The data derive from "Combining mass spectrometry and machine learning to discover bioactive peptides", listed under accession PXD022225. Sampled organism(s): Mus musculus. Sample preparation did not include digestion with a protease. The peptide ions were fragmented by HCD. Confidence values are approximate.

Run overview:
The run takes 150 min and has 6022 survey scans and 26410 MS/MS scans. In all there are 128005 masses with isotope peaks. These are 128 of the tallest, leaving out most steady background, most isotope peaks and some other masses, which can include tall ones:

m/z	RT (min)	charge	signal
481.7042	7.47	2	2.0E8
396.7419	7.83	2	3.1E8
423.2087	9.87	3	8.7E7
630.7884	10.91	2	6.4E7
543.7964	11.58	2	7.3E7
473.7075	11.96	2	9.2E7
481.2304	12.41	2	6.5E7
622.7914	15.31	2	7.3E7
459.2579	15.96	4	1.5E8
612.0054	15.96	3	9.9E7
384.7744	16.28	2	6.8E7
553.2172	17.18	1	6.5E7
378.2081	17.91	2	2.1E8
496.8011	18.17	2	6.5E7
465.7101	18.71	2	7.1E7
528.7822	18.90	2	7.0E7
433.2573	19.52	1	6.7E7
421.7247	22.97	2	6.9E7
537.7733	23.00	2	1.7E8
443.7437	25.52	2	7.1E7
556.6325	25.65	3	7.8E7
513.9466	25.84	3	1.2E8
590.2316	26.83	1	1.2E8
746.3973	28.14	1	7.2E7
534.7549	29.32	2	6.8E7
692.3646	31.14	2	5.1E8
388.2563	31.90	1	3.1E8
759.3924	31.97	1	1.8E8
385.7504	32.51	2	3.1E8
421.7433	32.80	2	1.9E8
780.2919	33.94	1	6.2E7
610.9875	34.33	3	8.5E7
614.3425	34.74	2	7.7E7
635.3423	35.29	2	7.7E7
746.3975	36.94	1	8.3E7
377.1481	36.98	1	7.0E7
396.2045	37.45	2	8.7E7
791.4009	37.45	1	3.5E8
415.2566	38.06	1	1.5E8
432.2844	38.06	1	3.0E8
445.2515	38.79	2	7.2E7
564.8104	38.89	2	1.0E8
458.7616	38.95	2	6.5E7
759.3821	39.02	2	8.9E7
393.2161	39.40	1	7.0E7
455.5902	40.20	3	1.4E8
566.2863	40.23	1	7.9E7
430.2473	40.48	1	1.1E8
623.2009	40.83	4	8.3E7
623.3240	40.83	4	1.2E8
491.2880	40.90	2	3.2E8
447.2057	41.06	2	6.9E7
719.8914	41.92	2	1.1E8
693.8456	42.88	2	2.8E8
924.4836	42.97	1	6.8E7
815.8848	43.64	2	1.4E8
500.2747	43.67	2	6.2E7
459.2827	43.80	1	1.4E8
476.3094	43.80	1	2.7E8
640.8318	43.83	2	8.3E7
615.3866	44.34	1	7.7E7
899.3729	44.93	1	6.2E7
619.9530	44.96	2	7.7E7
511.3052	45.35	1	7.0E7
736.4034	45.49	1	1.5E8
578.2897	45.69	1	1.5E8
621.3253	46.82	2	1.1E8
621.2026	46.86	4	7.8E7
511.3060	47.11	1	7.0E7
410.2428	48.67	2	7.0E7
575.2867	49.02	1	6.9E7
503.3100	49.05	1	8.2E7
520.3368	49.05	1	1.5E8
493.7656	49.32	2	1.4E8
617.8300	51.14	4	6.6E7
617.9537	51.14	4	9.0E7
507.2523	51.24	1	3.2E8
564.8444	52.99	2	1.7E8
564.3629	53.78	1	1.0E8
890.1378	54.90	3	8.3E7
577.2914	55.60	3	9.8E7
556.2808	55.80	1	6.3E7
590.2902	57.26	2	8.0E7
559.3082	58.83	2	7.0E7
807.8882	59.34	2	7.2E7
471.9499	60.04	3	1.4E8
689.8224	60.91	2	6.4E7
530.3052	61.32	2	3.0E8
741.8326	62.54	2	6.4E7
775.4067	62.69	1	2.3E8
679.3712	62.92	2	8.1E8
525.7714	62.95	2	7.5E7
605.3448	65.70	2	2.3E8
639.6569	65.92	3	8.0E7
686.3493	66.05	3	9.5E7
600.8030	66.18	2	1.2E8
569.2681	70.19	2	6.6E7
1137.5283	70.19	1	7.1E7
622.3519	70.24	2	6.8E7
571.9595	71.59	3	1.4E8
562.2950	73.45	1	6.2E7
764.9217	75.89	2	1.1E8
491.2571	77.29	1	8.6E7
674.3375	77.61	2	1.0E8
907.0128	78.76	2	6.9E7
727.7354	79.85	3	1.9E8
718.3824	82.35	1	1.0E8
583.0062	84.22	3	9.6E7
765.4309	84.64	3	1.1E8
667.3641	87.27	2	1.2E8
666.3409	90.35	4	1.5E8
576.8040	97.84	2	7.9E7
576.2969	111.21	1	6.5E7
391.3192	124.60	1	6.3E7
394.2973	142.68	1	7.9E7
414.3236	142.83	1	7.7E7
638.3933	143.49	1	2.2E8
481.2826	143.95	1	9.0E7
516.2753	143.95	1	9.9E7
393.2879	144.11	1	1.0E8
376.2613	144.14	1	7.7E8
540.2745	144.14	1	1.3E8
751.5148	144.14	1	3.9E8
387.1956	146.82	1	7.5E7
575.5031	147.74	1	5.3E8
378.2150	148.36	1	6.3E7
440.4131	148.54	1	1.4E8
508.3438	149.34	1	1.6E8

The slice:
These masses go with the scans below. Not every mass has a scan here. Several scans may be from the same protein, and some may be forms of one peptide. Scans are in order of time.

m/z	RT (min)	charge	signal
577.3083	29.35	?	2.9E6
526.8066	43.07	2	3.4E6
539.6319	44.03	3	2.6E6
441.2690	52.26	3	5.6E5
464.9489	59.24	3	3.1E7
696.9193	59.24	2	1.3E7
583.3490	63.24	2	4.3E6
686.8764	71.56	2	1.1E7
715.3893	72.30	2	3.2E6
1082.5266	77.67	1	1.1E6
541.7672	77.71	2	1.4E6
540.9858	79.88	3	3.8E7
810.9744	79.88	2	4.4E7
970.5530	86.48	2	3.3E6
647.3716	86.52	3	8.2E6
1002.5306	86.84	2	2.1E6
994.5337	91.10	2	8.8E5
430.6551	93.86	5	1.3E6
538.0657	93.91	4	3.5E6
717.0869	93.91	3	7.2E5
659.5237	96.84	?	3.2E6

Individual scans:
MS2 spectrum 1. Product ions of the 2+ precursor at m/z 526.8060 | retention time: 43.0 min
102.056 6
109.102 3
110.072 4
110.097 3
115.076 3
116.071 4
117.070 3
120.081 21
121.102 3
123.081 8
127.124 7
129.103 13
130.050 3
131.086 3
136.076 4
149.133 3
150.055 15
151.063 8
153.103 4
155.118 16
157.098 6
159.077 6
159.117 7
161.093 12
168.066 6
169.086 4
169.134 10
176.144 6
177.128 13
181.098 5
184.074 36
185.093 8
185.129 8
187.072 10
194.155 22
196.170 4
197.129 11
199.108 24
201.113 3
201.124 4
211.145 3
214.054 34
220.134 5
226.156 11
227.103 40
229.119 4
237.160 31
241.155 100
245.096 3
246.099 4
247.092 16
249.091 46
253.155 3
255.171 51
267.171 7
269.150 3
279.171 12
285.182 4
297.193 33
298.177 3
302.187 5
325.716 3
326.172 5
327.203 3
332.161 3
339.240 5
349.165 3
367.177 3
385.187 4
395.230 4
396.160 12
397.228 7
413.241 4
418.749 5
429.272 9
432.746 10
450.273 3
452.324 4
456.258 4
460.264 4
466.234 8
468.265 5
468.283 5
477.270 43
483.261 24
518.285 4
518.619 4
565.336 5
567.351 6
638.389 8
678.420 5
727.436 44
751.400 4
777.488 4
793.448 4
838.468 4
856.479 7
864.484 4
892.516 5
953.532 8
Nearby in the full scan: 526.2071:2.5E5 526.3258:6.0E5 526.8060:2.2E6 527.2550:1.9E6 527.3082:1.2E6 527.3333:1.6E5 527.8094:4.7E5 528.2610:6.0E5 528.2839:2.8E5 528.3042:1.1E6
Candidate sequences:
#1 VPEPKIIDAA 0.99
Source protein: Cytochrome c oxidase subunit 5A, mitochondrial (Cox5a, P12787)
Ion assignments: [(727.436, "y7"), (477.270, "y9²⁺"), (161.093, "y2"), (197.129, "b2"), (169.134, "a2"), (953.532, "y9"), (856.479, "y8"), (102.056, "immonium E"), (468.265, "y9-H2O²⁺"), (326.172, "b3"), (892.516, "b8"), (838.468, "y8-H2O"), (777.488, "b7"), (298.177, "a3")]

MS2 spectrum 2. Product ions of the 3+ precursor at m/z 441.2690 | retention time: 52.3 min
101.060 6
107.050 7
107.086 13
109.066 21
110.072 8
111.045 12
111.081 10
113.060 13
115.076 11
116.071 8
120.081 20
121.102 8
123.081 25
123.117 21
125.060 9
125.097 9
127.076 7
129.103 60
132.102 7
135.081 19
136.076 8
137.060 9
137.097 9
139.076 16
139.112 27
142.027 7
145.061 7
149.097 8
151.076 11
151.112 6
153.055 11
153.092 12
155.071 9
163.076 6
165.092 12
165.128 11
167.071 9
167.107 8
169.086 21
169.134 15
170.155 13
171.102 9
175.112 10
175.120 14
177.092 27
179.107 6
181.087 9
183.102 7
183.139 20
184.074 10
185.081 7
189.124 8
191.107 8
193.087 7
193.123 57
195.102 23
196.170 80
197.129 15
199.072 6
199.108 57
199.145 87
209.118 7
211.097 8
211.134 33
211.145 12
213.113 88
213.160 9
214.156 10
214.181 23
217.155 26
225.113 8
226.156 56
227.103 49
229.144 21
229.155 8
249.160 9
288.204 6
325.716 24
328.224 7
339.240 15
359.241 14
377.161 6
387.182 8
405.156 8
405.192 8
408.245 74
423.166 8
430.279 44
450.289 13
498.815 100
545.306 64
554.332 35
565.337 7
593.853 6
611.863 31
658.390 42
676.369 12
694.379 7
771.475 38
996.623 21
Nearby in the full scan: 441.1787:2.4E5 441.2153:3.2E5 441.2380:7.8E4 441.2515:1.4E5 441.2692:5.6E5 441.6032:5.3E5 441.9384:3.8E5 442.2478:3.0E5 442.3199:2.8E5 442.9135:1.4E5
Relative to scan 1, the neutral mass is about 269.19 Da heavier. The peaks in common include that scan's b2. Moved by the same mass, divided by the ion's charge: scan 1's y2 to 430.279 (y4 here), y7 to 996.623 (y9 here), y9²⁺ to 611.863 (y11²⁺ here).
Candidate sequences:
#1 VPEPKIIDAALR 0.99
Source protein: Cytochrome c oxidase subunit 5A, mitochondrial (Cox5a, P12787)
Ion assignments: [(498.815, "y9²⁺"), (408.245, "y11³⁺"), (545.306, "y5"), (430.279, "y4"), (658.390, "y6"), (771.475, "y7"), (554.332, "y10-H2O²⁺"), (611.863, "y11²⁺"), (996.623, "y9"), (197.129, "b2"), (339.240, "internal-PKI"), (169.134, "a2"), (175.120, "y1"), (359.241, "y3"), (450.289, "y8²⁺"), (565.337, "b11-H2O²⁺"), (288.204, "y2")]

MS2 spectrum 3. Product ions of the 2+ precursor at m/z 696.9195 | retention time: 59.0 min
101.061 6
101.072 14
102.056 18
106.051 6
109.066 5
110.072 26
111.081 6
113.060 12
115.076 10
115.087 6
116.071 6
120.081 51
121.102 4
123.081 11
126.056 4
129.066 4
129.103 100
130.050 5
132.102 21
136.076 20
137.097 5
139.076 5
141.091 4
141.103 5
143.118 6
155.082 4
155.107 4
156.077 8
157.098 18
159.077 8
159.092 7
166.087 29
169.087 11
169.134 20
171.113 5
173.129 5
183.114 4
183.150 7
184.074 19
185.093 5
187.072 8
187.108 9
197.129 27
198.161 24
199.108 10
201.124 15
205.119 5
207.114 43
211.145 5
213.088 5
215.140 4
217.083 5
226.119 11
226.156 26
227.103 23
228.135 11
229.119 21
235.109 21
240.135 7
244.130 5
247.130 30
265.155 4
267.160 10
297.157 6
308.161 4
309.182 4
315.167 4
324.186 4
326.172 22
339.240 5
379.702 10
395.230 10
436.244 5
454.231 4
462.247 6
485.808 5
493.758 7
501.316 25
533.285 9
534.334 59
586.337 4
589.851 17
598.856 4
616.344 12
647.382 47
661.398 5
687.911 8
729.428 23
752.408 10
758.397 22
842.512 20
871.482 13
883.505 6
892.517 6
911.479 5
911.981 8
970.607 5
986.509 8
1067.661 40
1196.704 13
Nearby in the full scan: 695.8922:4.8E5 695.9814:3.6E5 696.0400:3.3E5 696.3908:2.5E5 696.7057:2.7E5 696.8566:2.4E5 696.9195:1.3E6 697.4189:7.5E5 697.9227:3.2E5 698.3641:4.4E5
Compared with scan 2, this peptide measures about 71.04 Da heavier. The peaks in common include scan 2's b2. Moved by the same mass, divided by the ion's charge: that scan's y4 to 501.316 (y5 here), y5 to 616.344 (y6 here), y6 to 729.428 (y7 here), y7 to 842.512 (y8 here), y8²⁺ to 485.808 (y9²⁺ here).
Candidate sequences:
#1 VPEPKIIDAALRA 0.99
Source protein: Cytochrome c oxidase subunit 5A, mitochondrial (Cox5a, P12787)
Ion assignments: [(534.334, "y10²⁺"), (647.382, "y12²⁺"), (1067.661, "y10"), (197.129, "b2"), (501.316, "y5"), (729.428, "y7"), (326.172, "b3"), (169.134, "a2"), (842.512, "y8"), (102.056, "immonium E"), (589.851, "y11-H2O²⁺"), (1196.704, "y11"), (616.344, "y6"), (687.911, "parent-H2O²⁺"), (892.517, "b8"), (485.808, "y9²⁺"), (339.240, "internal-PKI"), (970.607, "y9"), (308.161, "b3-H2O"), (598.856, "y11²⁺")]

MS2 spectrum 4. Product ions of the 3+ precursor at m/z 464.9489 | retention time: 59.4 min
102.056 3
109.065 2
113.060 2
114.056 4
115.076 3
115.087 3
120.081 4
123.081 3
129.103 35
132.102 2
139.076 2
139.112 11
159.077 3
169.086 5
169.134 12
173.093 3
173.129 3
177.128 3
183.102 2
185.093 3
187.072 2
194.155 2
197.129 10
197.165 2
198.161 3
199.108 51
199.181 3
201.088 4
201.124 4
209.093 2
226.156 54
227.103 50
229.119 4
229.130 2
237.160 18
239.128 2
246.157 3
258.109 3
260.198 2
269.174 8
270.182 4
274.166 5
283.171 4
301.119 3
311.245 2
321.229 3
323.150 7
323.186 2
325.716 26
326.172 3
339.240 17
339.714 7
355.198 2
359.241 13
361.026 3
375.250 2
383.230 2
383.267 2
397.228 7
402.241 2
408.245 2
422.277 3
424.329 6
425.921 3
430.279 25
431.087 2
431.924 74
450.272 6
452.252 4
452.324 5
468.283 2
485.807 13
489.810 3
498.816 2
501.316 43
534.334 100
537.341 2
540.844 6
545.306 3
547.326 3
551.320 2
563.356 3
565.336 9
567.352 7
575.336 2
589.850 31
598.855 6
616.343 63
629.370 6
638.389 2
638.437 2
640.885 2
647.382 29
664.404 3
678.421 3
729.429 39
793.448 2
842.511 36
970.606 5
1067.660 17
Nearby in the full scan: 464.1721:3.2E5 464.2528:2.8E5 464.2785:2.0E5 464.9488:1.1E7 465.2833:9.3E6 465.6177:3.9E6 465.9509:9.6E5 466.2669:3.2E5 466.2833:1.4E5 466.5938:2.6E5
The same neutral mass as scan 3, at another charge and at about the same time. Recurring here: scan 3's y7, y8, y9, y9²⁺, y10, y10²⁺, y11²⁺ and y12²⁺.
Candidate sequences:
#1 VPEPKIIDAALRA 0.99
Source protein: Cytochrome c oxidase subunit 5A, mitochondrial (Cox5a, P12787)
Ion assignments: [(534.334, "y10²⁺"), (431.924, "y12³⁺"), (616.343, "y6"), (226.156, "internal-PK"), (199.108, "internal-PE-CO"), (227.103, "internal-PE"), (501.316, "y5"), (729.429, "y7"), (842.511, "y8"), (589.850, "y11-H2O²⁺"), (647.382, "y12²⁺"), (430.279, "y4"), (1067.660, "y10"), (339.240, "internal-PKI"), (485.807, "y9²⁺"), (359.241, "y3"), (169.134, "a2"), (197.129, "b2"), (565.336, "b11-H2O²⁺"), (567.352, "internal-PKIID"), (598.855, "y11²⁺"), (970.606, "y9"), (452.324, "internal-PKII"), (229.119, "internal-ID"), (201.124, "internal-ID-CO"), (452.252, "internal-PEPK"), (664.404, "b6"), (246.157, "y2"), (159.077, "internal-DA-CO"), (102.056, "immonium E"), (678.421, "internal-PEPKII"), (326.172, "b3"), (198.161, "internal-PK-CO"), (258.109, "internal-DAA"), (229.130, "y2-NH3"), (209.093, "internal-PE-H2O"), (355.198, "internal-EPK"), (187.072, "internal-DA"), (638.389, "internal-PKIIDA"), (551.320, "b5"), (468.283, "internal-EPKI")]

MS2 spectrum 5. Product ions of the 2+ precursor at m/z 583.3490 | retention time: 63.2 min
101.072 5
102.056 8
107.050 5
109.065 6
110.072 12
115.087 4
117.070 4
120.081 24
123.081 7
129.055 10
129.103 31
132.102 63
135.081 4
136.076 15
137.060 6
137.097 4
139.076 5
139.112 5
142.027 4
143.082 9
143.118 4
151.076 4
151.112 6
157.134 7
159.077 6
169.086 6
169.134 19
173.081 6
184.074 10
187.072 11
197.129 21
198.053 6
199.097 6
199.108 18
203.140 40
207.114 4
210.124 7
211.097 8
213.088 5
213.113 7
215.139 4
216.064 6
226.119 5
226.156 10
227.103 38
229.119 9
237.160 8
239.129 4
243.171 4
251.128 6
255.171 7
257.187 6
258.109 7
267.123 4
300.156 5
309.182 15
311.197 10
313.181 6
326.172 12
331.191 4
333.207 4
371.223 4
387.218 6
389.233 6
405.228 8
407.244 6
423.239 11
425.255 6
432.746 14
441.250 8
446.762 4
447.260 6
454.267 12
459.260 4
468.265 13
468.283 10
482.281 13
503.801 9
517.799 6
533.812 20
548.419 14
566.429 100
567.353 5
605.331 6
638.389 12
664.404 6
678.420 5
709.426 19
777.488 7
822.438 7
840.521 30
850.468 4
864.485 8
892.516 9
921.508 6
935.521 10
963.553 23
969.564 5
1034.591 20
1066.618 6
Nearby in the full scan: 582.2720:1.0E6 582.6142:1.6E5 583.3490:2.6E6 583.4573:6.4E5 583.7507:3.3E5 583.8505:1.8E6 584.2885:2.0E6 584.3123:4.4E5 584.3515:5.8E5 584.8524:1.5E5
Relative to scan 1, the neutral mass is about 113.09 Da heavier. The peaks in common include that scan's b2, b3, b7 and b8. Moved by the same mass, divided by the ion's charge: that scan's y7 to 840.521 (y8 here), y8 to 969.564 (y9 here), y9 to 1066.618 (y10 here), y9²⁺ to 533.812 (y10²⁺ here).
Candidate sequences:
#1 VPEPKIIDAAL 0.99
Source protein: Cytochrome c oxidase subunit 5A, mitochondrial (Cox5a, P12787)
Ion assignments: [(132.102, "y1"), (203.140, "y2"), (840.521, "y8"), (963.553, "b9"), (197.129, "b2"), (533.812, "y10²⁺"), (1034.591, "b10"), (169.134, "a2"), (482.281, "b9²⁺"), (638.389, "internal-PKIIDA"), (326.172, "b3"), (468.283, "internal-EPKI"), (892.516, "b8"), (102.056, "immonium E"), (777.488, "b7"), (258.109, "internal-DAA"), (517.799, "b10²⁺"), (1066.618, "y10"), (664.404, "b6"), (969.564, "y9"), (567.353, "internal-PKIID"), (678.420, "internal-PEPKII"), (300.156, "internal-IDA"), (446.762, "b8²⁺")]

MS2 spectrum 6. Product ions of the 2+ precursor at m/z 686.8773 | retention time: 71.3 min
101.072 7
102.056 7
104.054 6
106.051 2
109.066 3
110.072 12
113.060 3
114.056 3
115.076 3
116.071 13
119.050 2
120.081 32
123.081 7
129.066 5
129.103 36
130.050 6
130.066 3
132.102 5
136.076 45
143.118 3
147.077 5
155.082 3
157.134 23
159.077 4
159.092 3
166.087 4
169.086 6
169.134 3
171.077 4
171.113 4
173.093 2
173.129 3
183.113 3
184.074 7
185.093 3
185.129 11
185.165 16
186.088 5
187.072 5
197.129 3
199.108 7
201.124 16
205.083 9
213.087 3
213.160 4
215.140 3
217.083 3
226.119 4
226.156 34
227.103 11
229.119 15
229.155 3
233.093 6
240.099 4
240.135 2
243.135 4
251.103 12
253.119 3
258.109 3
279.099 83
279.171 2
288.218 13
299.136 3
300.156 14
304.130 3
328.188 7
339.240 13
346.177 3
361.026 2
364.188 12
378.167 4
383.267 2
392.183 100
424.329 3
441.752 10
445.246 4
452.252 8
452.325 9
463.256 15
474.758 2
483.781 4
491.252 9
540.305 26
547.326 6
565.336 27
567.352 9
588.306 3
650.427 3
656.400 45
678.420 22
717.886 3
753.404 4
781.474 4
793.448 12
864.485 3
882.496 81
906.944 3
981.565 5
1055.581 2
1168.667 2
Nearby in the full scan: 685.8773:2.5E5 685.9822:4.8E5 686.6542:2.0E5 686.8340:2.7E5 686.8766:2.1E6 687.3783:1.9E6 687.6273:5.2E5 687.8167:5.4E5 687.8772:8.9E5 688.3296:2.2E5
Candidate sequences:
#1 YDLVPEPKIIDA 0.99
Source protein: Cytochrome c oxidase subunit 5A, mitochondrial (Cox5a, P12787)
Ion assignments: [(392.183, "b3"), (279.099, "b2"), (882.496, "y8"), (656.400, "y6"), (136.076, "immonium Y"), (226.156, "internal-PK"), (565.336, "internal-PEPKI"), (678.420, "internal-PEPKII"), (201.124, "internal-DL-CO"), (185.165, "internal-LV-CO"), (229.119, "internal-DL"), (463.256, "a4"), (300.156, "y3-H2O"), (339.240, "internal-PKI"), (251.103, "a2"), (364.188, "a3"), (227.103, "internal-PE"), (441.752, "y8²⁺"), (452.325, "internal-PKII"), (205.083, "y2"), (567.352, "internal-PKIID"), (491.252, "b4"), (452.252, "internal-PEPK"), (199.108, "internal-PE-CO"), (328.188, "internal-DLV"), (102.056, "immonium E"), (981.565, "y9"), (187.072, "y2-H2O"), (213.160, "internal-LV"), (588.306, "b5"), (197.129, "internal-VP"), (169.134, "internal-VP-CO"), (864.485, "y8-H2O"), (1168.667, "b10"), (1055.581, "b9")]

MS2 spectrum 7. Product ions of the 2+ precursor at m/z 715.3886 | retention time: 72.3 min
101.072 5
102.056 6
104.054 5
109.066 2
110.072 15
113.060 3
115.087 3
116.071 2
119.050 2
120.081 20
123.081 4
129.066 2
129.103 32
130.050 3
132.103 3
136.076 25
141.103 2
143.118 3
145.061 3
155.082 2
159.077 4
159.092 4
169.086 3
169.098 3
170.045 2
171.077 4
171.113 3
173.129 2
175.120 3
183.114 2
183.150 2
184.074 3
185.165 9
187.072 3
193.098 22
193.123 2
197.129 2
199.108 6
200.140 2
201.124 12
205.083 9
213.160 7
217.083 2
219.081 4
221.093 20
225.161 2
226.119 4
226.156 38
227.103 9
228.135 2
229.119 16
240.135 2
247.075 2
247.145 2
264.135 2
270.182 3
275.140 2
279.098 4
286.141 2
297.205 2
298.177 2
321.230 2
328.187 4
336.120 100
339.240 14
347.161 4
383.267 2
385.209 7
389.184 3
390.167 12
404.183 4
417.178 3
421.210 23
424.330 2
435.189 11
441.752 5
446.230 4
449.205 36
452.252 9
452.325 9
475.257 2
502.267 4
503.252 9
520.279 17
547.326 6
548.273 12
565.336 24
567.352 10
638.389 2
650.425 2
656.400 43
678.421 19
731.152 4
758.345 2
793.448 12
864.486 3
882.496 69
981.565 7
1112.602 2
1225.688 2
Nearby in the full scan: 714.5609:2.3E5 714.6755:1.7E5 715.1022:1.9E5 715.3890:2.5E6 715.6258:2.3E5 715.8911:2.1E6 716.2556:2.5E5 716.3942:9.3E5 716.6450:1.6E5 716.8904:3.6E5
Against scan 6, the neutral mass is about 57.02 Da heavier. The peaks in common include that scan's y2, y6, y8, y8²⁺ and y9. Moved by the same mass: that scan's b2 to 336.120 (b3 here), b3 to 449.205 (b4 here), b4 to 548.273 (b5 here), b9 to 1112.602 (b10 here), b10 to 1225.688 (b11 here).
Candidate sequences:
#1 GYDLVPEPKIIDA 0.99
Source protein: Cytochrome c oxidase subunit 5A, mitochondrial (Cox5a, P12787)
Ion assignments: [(336.120, "b3"), (882.496, "y8"), (656.400, "y6"), (226.156, "internal-PK"), (449.205, "b4"), (136.076, "immonium Y"), (565.336, "internal-PEPKI"), (421.210, "a4"), (193.098, "a2"), (221.093, "b2"), (678.421, "internal-PEPKII"), (520.279, "a5"), (229.119, "internal-DL"), (339.240, "internal-PKI"), (548.273, "b5"), (201.124, "internal-DL-CO"), (567.352, "internal-PKIID"), (205.083, "y2"), (185.165, "internal-LV-CO"), (227.103, "internal-PE"), (452.252, "internal-PEPK"), (452.325, "internal-PKII"), (981.565, "y9"), (213.160, "internal-LV"), (102.056, "immonium E"), (199.108, "internal-PE-CO"), (441.752, "y8²⁺"), (328.187, "internal-DLV"), (279.098, "internal-YD"), (187.072, "y2-H2O"), (864.486, "y8-H2O"), (1112.602, "b10"), (197.129, "internal-VP"), (638.389, "y6-H2O"), (1225.688, "b11")]

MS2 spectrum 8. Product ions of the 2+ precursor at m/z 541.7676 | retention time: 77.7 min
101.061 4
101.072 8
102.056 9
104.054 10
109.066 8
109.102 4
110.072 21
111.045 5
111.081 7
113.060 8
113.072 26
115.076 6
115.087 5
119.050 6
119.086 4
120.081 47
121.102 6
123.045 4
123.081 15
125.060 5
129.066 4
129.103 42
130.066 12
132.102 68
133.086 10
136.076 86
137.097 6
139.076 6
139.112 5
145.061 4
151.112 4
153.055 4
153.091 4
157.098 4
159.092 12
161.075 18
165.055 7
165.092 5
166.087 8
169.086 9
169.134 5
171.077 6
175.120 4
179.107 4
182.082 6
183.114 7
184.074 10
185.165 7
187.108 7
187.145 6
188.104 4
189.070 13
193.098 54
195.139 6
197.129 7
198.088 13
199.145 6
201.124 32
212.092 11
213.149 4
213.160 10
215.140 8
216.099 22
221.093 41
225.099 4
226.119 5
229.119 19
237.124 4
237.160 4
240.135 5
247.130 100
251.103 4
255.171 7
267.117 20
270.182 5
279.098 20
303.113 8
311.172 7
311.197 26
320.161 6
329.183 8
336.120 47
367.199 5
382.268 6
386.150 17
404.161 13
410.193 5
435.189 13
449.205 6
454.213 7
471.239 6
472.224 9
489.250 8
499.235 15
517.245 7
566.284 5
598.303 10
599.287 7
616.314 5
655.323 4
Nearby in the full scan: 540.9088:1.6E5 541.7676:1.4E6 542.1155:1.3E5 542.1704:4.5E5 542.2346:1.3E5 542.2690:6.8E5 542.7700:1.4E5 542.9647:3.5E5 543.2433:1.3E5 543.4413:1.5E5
Candidate sequences:
#1 GMNTLVGYDL 0.99
Source protein: Cytochrome c oxidase subunit 5A, mitochondrial (Cox5a, P12787)
Ion assignments: [(247.130, "y2"), (136.076, "immonium Y"), (132.102, "y1"), (336.120, "internal-GYD"), (229.119, "y2-H2O"), (161.075, "a2"), (386.150, "b4-H2O"), (499.235, "b5-H2O"), (404.161, "b4"), (435.189, "internal-VGYD"), (189.070, "b2"), (104.054, "immonium M"), (598.303, "b6-H2O"), (489.250, "a5"), (329.183, "internal-NTL"), (303.113, "b3"), (517.245, "b5"), (311.172, "internal-NTL-H2O"), (599.287, "b6-NH3"), (449.205, "y4-H2O"), (320.161, "internal-VGY"), (566.284, "y5"), (270.182, "internal-LVG"), (616.314, "b6"), (410.193, "y3"), (655.323, "b7-H2O")]

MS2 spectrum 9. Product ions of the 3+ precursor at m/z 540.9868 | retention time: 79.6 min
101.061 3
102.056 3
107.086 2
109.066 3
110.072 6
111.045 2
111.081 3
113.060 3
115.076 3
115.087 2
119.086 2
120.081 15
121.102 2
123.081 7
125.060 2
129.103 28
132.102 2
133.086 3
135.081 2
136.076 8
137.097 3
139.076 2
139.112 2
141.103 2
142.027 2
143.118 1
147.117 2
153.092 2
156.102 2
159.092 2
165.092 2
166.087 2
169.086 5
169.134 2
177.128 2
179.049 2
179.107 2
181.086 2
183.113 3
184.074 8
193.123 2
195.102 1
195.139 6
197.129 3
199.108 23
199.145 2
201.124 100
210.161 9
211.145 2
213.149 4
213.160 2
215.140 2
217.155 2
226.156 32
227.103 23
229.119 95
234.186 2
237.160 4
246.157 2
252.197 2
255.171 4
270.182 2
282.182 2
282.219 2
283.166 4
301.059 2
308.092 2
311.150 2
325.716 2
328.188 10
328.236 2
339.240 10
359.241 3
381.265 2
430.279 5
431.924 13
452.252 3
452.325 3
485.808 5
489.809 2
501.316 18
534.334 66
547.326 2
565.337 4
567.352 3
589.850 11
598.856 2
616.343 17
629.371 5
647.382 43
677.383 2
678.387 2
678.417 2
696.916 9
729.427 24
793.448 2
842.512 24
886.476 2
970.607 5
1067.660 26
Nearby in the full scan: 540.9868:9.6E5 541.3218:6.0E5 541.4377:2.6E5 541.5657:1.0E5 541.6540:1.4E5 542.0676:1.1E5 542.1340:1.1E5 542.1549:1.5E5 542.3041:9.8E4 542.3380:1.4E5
Against scan 4, this peptide measures about 228.11 Da heavier. Shared peaks include scan 4's y8, y9, y9²⁺, y10, y10²⁺, y11²⁺, y12²⁺ and y12³⁺.
Candidate sequences:
#1 DLVPEPKIIDAALRA 0.99
Source protein: Cytochrome c oxidase subunit 5A, mitochondrial (Cox5a, P12787)
Ion assignments: [(201.124, "a2"), (229.119, "b2"), (534.334, "y10²⁺"), (647.382, "y12²⁺"), (226.156, "internal-PK"), (1067.660, "y10"), (842.512, "y8"), (729.427, "y7"), (227.103, "internal-PE"), (199.108, "internal-PE-CO"), (501.316, "y5"), (616.343, "y6"), (431.924, "y12³⁺"), (589.850, "y11-H2O²⁺"), (328.188, "b3"), (339.240, "internal-PKI"), (696.916, "y13²⁺"), (430.279, "y4"), (485.808, "y9²⁺"), (970.607, "y9"), (565.337, "internal-PEPKI"), (567.352, "internal-PKIID"), (197.129, "internal-VP"), (452.325, "internal-PKII"), (102.056, "immonium E"), (359.241, "y3"), (452.252, "internal-PEPK"), (213.160, "internal-LV"), (598.856, "y11²⁺"), (678.417, "internal-PEPKII"), (169.134, "internal-VP-CO"), (246.157, "y2")]

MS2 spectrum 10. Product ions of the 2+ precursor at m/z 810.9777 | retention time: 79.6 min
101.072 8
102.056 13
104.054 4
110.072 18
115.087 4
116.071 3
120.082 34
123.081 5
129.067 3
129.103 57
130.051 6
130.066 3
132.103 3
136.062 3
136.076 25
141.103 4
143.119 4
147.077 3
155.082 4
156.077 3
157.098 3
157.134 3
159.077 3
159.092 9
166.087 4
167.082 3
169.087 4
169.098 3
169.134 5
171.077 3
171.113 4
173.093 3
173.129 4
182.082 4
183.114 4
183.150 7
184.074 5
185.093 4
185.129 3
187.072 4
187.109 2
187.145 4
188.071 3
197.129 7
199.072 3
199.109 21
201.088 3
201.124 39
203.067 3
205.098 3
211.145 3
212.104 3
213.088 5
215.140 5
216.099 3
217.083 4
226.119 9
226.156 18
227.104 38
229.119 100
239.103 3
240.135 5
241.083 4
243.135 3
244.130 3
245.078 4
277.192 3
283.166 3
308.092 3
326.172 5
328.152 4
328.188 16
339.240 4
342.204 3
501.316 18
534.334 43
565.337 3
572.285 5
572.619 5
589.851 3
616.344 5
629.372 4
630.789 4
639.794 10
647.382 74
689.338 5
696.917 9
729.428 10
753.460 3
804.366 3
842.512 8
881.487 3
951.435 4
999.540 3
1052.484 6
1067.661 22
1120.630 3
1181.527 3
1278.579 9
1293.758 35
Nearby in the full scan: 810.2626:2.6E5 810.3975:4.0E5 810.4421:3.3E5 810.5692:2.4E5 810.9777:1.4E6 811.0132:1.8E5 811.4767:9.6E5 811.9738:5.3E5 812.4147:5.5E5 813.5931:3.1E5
The same neutral mass as scan 9, in a different charge state and at about the same time. The peaks in common include that scan's y5, y6, y7, y8, y10, y10²⁺, y12²⁺ and y13²⁺.
Candidate sequences:
#1 DLVPEPKIIDAALRA 0.99
Source protein: Cytochrome c oxidase subunit 5A, mitochondrial (Cox5a, P12787)
Ion assignments: [(229.119, "b2"), (647.382, "y12²⁺"), (534.334, "y10²⁺"), (201.124, "a2"), (227.104, "internal-PE"), (1293.758, "y12"), (1067.661, "y10"), (199.109, "internal-PE-CO"), (226.156, "internal-PK"), (501.316, "y5"), (328.188, "b3"), (102.056, "immonium E"), (729.428, "y7"), (696.917, "y13²⁺"), (842.512, "y8"), (197.129, "internal-VP"), (616.344, "y6"), (169.134, "internal-VP-CO"), (326.172, "internal-VPE"), (339.240, "internal-PKI"), (187.072, "internal-DA"), (589.851, "y11-H2O²⁺"), (753.460, "y14²⁺"), (159.077, "internal-DA-CO"), (157.134, "internal-AL-CO"), (342.204, "internal-IID"), (185.129, "internal-AL"), (1120.630, "b10"), (565.337, "internal-PEPKI")]

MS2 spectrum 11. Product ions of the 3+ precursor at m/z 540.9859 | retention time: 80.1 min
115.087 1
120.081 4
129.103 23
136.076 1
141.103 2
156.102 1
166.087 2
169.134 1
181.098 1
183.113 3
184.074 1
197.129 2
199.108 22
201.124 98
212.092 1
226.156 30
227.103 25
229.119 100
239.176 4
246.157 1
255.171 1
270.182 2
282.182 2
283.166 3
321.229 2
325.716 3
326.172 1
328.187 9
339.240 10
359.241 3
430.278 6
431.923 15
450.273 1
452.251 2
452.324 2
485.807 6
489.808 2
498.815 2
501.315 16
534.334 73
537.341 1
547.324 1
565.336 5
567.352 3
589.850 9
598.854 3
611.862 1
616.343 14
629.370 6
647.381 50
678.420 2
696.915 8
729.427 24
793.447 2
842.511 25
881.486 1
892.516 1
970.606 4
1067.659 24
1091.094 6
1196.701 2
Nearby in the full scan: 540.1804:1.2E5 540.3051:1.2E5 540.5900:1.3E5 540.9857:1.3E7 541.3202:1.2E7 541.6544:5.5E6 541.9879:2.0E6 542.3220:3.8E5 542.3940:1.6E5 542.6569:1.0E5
Same precursor as scan 9. Shared peaks include that scan's y9, y9²⁺, y10, y10²⁺, y11²⁺, y12²⁺, y12³⁺ and y13²⁺.
Candidate sequences:
#1 DLVPEPKIIDAALRA 0.99
Source protein: Cytochrome c oxidase subunit 5A, mitochondrial (Cox5a, P12787)
Ion assignments: [(229.119, "b2"), (201.124, "a2"), (534.334, "y10²⁺"), (647.381, "y12²⁺"), (226.156, "internal-PK"), (842.511, "y8"), (227.103, "internal-PE"), (729.427, "y7"), (1067.659, "y10"), (199.108, "internal-PE-CO"), (501.315, "y5"), (431.923, "y12³⁺"), (616.343, "y6"), (339.240, "internal-PKI"), (328.187, "b3"), (589.850, "y11-H2O²⁺"), (696.915, "y13²⁺"), (485.807, "y9²⁺"), (430.278, "y4"), (565.336, "internal-PEPKI"), (970.606, "y9"), (567.352, "internal-PKIID"), (359.241, "y3"), (598.854, "y11²⁺"), (452.324, "internal-PKII"), (197.129, "internal-VP"), (452.251, "internal-PEPK"), (1196.701, "y11"), (678.420, "internal-PEPKII"), (246.157, "y2"), (326.172, "internal-VPE"), (169.134, "internal-VP-CO"), (892.516, "b8")]

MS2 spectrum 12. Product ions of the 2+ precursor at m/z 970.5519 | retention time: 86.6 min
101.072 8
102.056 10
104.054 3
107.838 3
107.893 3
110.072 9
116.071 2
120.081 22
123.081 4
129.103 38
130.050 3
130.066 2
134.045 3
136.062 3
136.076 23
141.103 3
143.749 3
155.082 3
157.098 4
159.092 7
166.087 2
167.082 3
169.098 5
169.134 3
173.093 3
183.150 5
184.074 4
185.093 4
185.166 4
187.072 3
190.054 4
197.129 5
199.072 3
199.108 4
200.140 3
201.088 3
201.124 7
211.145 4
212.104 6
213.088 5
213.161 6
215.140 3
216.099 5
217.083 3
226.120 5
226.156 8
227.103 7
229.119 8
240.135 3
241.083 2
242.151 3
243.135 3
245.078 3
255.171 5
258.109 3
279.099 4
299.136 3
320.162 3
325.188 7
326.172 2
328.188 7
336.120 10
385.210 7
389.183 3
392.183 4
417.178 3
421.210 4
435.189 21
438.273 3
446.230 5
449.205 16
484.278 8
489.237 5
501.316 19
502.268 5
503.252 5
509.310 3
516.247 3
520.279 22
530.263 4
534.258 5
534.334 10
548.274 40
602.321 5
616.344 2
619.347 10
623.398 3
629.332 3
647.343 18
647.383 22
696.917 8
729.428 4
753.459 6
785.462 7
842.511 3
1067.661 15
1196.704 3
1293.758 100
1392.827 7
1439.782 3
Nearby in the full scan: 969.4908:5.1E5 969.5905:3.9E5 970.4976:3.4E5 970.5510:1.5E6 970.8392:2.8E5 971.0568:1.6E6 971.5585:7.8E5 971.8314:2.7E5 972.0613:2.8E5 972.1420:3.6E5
Relative to scan 10, this peptide measures about 319.15 Da heavier. Shared peaks include that scan's y7, y8, y10, y10²⁺, y12, y12²⁺, y13²⁺ and y14²⁺. Moved by the same mass: that scan's b2 to 548.274 (b5 here), b3 to 647.343 (b6 here), b10 to 1439.782 (b13 here).
Candidate sequences:
#1 VGYDLVPEPKIIDAALRA 0.99
Source protein: Cytochrome c oxidase subunit 5A, mitochondrial (Cox5a, P12787)
Ion assignments: [(1293.758, "y12"), (548.274, "b5"), (129.103, "a2"), (136.076, "immonium Y"), (647.383, "y12²⁺"), (520.279, "a5"), (435.189, "b4"), (501.316, "y5"), (647.343, "b6"), (449.205, "internal-GYDL"), (1067.661, "y10"), (336.120, "internal-GYD"), (534.334, "y10²⁺"), (619.347, "a6"), (102.056, "immonium E"), (696.917, "y13²⁺"), (226.156, "internal-PK"), (229.119, "internal-DL"), (227.103, "internal-PE"), (201.124, "internal-DL-CO"), (328.188, "internal-DLV"), (1392.827, "y13"), (753.459, "y14²⁺"), (213.161, "internal-LV"), (197.129, "internal-VP"), (530.263, "b5-H2O"), (185.166, "internal-LV-CO"), (729.428, "y7"), (199.108, "internal-PE-CO"), (157.098, "b2"), (392.183, "internal-YDL"), (279.099, "internal-YD"), (417.178, "b4-H2O"), (258.109, "internal-DAA"), (169.134, "internal-VP-CO"), (842.511, "y8"), (1196.704, "y11"), (629.332, "b6-H2O"), (320.162, "b3"), (187.072, "internal-DA"), (1439.782, "b13"), (616.344, "y6"), (326.172, "internal-VPE")]

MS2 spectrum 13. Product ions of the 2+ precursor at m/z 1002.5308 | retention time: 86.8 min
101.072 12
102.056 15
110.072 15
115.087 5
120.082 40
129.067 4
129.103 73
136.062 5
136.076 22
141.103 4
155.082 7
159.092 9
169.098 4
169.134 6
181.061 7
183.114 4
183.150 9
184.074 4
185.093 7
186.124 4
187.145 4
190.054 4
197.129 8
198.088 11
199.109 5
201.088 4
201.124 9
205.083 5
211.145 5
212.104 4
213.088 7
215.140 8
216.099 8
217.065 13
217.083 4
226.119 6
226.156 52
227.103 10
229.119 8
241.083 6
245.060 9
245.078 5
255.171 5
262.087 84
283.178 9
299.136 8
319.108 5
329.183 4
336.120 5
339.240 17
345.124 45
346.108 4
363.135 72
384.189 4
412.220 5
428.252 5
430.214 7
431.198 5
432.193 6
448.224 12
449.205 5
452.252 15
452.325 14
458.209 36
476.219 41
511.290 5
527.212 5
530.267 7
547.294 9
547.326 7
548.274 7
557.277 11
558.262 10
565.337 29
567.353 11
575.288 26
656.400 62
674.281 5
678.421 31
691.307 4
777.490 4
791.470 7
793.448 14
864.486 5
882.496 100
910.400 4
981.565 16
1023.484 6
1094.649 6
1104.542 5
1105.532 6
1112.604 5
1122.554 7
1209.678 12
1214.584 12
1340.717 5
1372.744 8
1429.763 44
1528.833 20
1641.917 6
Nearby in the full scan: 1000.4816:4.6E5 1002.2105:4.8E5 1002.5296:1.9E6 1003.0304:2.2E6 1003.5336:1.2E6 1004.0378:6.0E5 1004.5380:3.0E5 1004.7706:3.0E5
Against scan 7, the neutral mass is about 574.28 Da heavier. Shared peaks include scan 7's y2, y6, y8 and y9. Shifted by that mass: scan 7's b3 to 910.400 (b8 here), b4 to 1023.484 (b9 here), b5 to 1122.554 (b10 here).
Candidate sequences:
#1 M(ox)NTLVGYDLVPEPKIIDA 0.99
Source protein: Cytochrome c oxidase subunit 5A, mitochondrial (Cox5a, P12787)
Ion assignments: [(882.496, "y8"), (262.087, "b2"), (363.135, "b3"), (656.400, "y6"), (226.156, "internal-PK"), (345.124, "b3-H2O"), (1429.763, "y13"), (476.219, "b4"), (458.209, "b4-H2O"), (678.421, "internal-PEPKII"), (565.337, "internal-PEPKI"), (575.288, "b5"), (136.076, "immonium Y"), (1528.833, "y14"), (339.240, "internal-PKI"), (981.565, "y9"), (102.056, "immonium E"), (452.252, "internal-PEPK"), (452.325, "internal-PKII"), (1209.678, "y11"), (448.224, "a4"), (567.353, "internal-PKIID"), (198.088, "b2-CH4SO"), (557.277, "b5-H2O"), (558.262, "b5-NH3"), (227.103, "internal-PE"), (547.294, "a5"), (245.060, "b2-NH3"), (201.124, "internal-DL-CO"), (229.119, "internal-DL"), (197.129, "internal-VP"), (216.099, "internal-NT"), (299.136, "b3-CH4SO"), (1372.744, "y12"), (215.140, "internal-TL"), (1122.554, "b10"), (1641.917, "y15"), (1105.532, "b10-NH3"), (1094.649, "y10"), (1023.484, "b9"), (169.134, "internal-VP-CO"), (1104.542, "b10-H2O"), (864.486, "y8-H2O"), (199.109, "internal-PE-CO"), (205.083, "y2"), (412.220, "b4-CH4SO"), (511.290, "b5-CH4SO"), (428.252, "internal-NTLV"), (336.120, "internal-GYD"), (449.205, "internal-GYDL"), (910.400, "b8"), (329.183, "internal-NTL"), (187.145, "internal-TL-CO"), (346.108, "b3-NH3")]

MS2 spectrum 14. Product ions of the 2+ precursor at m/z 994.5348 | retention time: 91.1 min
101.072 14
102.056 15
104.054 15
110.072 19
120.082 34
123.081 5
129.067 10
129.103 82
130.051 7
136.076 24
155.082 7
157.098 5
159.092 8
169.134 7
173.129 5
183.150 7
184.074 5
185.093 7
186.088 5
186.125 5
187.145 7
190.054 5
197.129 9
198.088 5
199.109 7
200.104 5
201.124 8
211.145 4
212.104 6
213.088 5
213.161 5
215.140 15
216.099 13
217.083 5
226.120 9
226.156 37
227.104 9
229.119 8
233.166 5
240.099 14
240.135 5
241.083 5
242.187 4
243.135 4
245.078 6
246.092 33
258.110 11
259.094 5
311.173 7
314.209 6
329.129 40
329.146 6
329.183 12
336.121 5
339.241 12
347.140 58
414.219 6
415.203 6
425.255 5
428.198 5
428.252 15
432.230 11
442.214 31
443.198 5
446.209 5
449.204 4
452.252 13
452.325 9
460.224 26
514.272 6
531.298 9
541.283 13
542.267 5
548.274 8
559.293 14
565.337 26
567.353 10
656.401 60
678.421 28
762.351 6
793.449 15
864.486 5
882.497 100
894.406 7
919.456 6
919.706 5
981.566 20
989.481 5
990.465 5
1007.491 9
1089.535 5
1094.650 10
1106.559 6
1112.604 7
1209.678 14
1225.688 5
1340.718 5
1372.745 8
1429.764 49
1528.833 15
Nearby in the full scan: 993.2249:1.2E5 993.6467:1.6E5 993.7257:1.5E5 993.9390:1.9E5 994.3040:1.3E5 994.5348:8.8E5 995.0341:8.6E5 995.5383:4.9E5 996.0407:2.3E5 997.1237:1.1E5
Compared with scan 13, this peptide measures about 15.99 Da lighter. Shared peaks include that scan's y6, y8, y9, y10, y11, y12, y13 and y14. Shifted by that mass: that scan's b2 to 246.092, b3 to 347.140, b4 to 460.224, b5 to 559.293, b8 to 894.406.
Candidate sequences:
#1 MNTLVGYDLVPEPKIIDA 0.99
Source protein: Cytochrome c oxidase subunit 5A, mitochondrial (Cox5a, P12787)
Ion assignments: [(882.497, "y8"), (129.103, "internal-VG-CO"), (656.401, "y6"), (347.140, "b3"), (1429.764, "y13"), (329.129, "b3-H2O"), (226.156, "internal-PK"), (246.092, "b2"), (442.214, "b4-H2O"), (678.421, "internal-PEPKII"), (460.224, "b4"), (565.337, "internal-PEPKI"), (136.076, "immonium Y"), (981.566, "y9"), (102.056, "immonium E"), (215.140, "internal-TL"), (1528.833, "y14"), (428.252, "internal-NTLV"), (104.054, "immonium M"), (559.293, "b5"), (1209.678, "y11"), (541.283, "b5-H2O"), (452.252, "internal-PEPK"), (216.099, "internal-NT"), (339.241, "internal-PKI"), (329.183, "internal-NTL"), (432.230, "a4"), (567.353, "internal-PKIID"), (1094.650, "y10"), (227.104, "internal-PE"), (197.129, "internal-VP"), (531.298, "a5"), (452.325, "internal-PKII"), (1007.491, "b9"), (201.124, "internal-DL-CO"), (229.119, "internal-DL"), (1372.745, "y12"), (187.145, "internal-TL-CO"), (894.406, "b8"), (199.109, "internal-PE-CO"), (169.134, "internal-VP-CO"), (311.173, "internal-NTL-H2O"), (1106.559, "b10"), (314.209, "internal-TLV"), (762.351, "b7-NH3"), (989.481, "b9-H2O"), (198.088, "internal-NT-H2O"), (157.098, "internal-VG"), (443.198, "b4-NH3"), (864.486, "y8-H2O"), (1089.535, "b10-NH3"), (336.121, "internal-GYD"), (542.267, "b5-NH3"), (990.465, "b9-NH3"), (213.161, "internal-LV"), (242.187, "internal-KI"), (449.204, "internal-GYDL")]

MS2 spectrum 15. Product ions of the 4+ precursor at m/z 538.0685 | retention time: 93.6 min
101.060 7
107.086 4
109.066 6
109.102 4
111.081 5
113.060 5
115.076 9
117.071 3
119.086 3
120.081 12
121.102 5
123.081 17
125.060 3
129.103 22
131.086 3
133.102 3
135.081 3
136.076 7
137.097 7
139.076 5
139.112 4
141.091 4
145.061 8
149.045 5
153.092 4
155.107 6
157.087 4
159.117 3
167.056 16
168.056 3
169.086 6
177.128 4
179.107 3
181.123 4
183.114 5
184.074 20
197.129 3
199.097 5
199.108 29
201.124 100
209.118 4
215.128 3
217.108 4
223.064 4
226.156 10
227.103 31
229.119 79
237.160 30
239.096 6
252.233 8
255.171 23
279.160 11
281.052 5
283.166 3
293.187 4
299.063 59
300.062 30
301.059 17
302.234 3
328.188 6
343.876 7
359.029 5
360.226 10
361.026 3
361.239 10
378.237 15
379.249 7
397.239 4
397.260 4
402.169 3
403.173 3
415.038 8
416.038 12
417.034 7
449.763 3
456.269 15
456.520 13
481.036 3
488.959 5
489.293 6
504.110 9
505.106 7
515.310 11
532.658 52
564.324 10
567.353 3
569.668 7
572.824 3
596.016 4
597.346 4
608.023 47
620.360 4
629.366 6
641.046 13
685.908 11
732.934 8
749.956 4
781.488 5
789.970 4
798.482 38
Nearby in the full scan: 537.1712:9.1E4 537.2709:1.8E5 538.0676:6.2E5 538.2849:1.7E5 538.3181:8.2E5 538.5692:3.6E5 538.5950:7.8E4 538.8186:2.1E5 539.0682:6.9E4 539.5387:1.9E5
Relative to scan 10, this peptide measures about 528.30 Da heavier. Recurring here: that scan's b2 and b3. Moved by the same mass, divided by the ion's charge: scan 10's y10²⁺ to 798.482 (y14²⁺ here).
Candidate sequences:
#1 DLVPEPKIIDAALRACRRL 0.90
Source protein: Cytochrome c oxidase subunit 5A, mitochondrial (Cox5a, P12787)
Ion assignments: [(201.124, "a2"), (229.119, "b2"), (532.658, "y14³⁺"), (608.023, "y16³⁺"), (798.482, "y14²⁺"), (456.269, "y16⁴⁺"), (456.520, "y16⁴⁺+i"), (641.046, "y17³⁺"), (515.310, "y9²⁺"), (685.908, "y12²⁺"), (343.876, "y9³⁺"), (328.188, "b3"), (629.366, "y11²⁺"), (789.970, "y14-NH3²⁺"), (620.360, "y11-H2O²⁺"), (749.956, "y13²⁺"), (481.036, "y17⁴⁺"), (572.824, "y10²⁺"), (567.353, "internal-PKIID")]

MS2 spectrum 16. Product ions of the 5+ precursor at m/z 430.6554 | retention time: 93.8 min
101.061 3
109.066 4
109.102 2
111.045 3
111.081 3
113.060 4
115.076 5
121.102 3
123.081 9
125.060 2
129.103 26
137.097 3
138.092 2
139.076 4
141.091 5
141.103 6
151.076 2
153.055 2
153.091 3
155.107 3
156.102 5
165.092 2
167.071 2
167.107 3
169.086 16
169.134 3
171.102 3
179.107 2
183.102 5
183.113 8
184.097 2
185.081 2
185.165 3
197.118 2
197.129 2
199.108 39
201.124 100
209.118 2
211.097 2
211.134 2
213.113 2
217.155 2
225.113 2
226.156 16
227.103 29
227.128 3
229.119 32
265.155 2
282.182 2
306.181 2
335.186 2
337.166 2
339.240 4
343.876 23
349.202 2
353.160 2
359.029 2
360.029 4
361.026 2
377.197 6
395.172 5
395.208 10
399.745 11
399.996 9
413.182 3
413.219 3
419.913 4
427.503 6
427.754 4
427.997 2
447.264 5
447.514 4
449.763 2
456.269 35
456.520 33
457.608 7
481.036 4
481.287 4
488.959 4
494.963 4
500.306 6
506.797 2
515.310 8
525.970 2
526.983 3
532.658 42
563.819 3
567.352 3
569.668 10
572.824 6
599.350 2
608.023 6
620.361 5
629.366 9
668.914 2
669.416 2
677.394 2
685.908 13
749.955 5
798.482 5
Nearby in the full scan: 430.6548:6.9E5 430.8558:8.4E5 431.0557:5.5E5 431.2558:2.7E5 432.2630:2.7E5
Same neutral mass as scan 15, at another charge and at about the same time. Recurring here: that scan's y9³⁺, y10²⁺, y11²⁺, y12²⁺, y13²⁺, y14²⁺, y14³⁺ and y16³⁺.
Candidate sequences:
#1 DLVPEPKIIDAALRACRRL 0.90
Source protein: Cytochrome c oxidase subunit 5A, mitochondrial (Cox5a, P12787)
Ion assignments: [(201.124, "a2"), (532.658, "y14³⁺"), (229.119, "b2"), (343.876, "y9³⁺"), (685.908, "y12²⁺"), (629.366, "y11²⁺"), (515.310, "y9²⁺"), (457.608, "y12³⁺"), (572.824, "y10²⁺"), (608.023, "y16³⁺"), (500.306, "y13³⁺"), (798.482, "y14²⁺"), (620.361, "y11-H2O²⁺"), (749.955, "y13²⁺"), (339.240, "internal-PKI"), (419.913, "y11³⁺"), (567.352, "internal-PKIID"), (563.819, "y10-H2O²⁺"), (677.394, "y12-NH3²⁺"), (506.797, "y9-NH3²⁺")]

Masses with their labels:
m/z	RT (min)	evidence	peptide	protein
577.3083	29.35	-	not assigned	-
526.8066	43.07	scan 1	VPEPKIIDAA	Cox5a
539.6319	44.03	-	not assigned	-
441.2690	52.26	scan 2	VPEPKIIDAALR	Cox5a
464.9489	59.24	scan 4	VPEPKIIDAALRA	Cox5a
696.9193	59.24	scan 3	VPEPKIIDAALRA	Cox5a
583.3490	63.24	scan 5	VPEPKIIDAAL	Cox5a
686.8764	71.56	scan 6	YDLVPEPKIIDA	Cox5a
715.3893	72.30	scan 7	GYDLVPEPKIIDA	Cox5a
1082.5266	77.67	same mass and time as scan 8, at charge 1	GMNTLVGYDL	Cox5a
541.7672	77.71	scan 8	GMNTLVGYDL	Cox5a
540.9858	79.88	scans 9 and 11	DLVPEPKIIDAALRA	Cox5a
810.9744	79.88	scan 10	DLVPEPKIIDAALRA	Cox5a
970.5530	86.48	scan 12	VGYDLVPEPKIIDAALRA	Cox5a
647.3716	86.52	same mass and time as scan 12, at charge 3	VGYDLVPEPKIIDAALRA	Cox5a
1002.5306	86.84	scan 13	M(ox)NTLVGYDLVPEPKIIDA	Cox5a
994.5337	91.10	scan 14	MNTLVGYDLVPEPKIIDA	Cox5a
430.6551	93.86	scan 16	DLVPEPKIIDAALRACRRL	Cox5a
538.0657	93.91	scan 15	DLVPEPKIIDAALRACRRL	Cox5a
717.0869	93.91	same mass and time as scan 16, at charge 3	DLVPEPKIIDAALRACRRL	Cox5a
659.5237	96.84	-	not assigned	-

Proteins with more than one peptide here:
- Scans 1, 2, 3, 4, 5, 6, 7, 8, 9, 10, 11, 12, 13, 14, 15 and 16: 11 peptides of Cytochrome c oxidase subunit 5A, mitochondrial (Cox5a, P12787). These scans cover residues 69-95 of its 146 residues.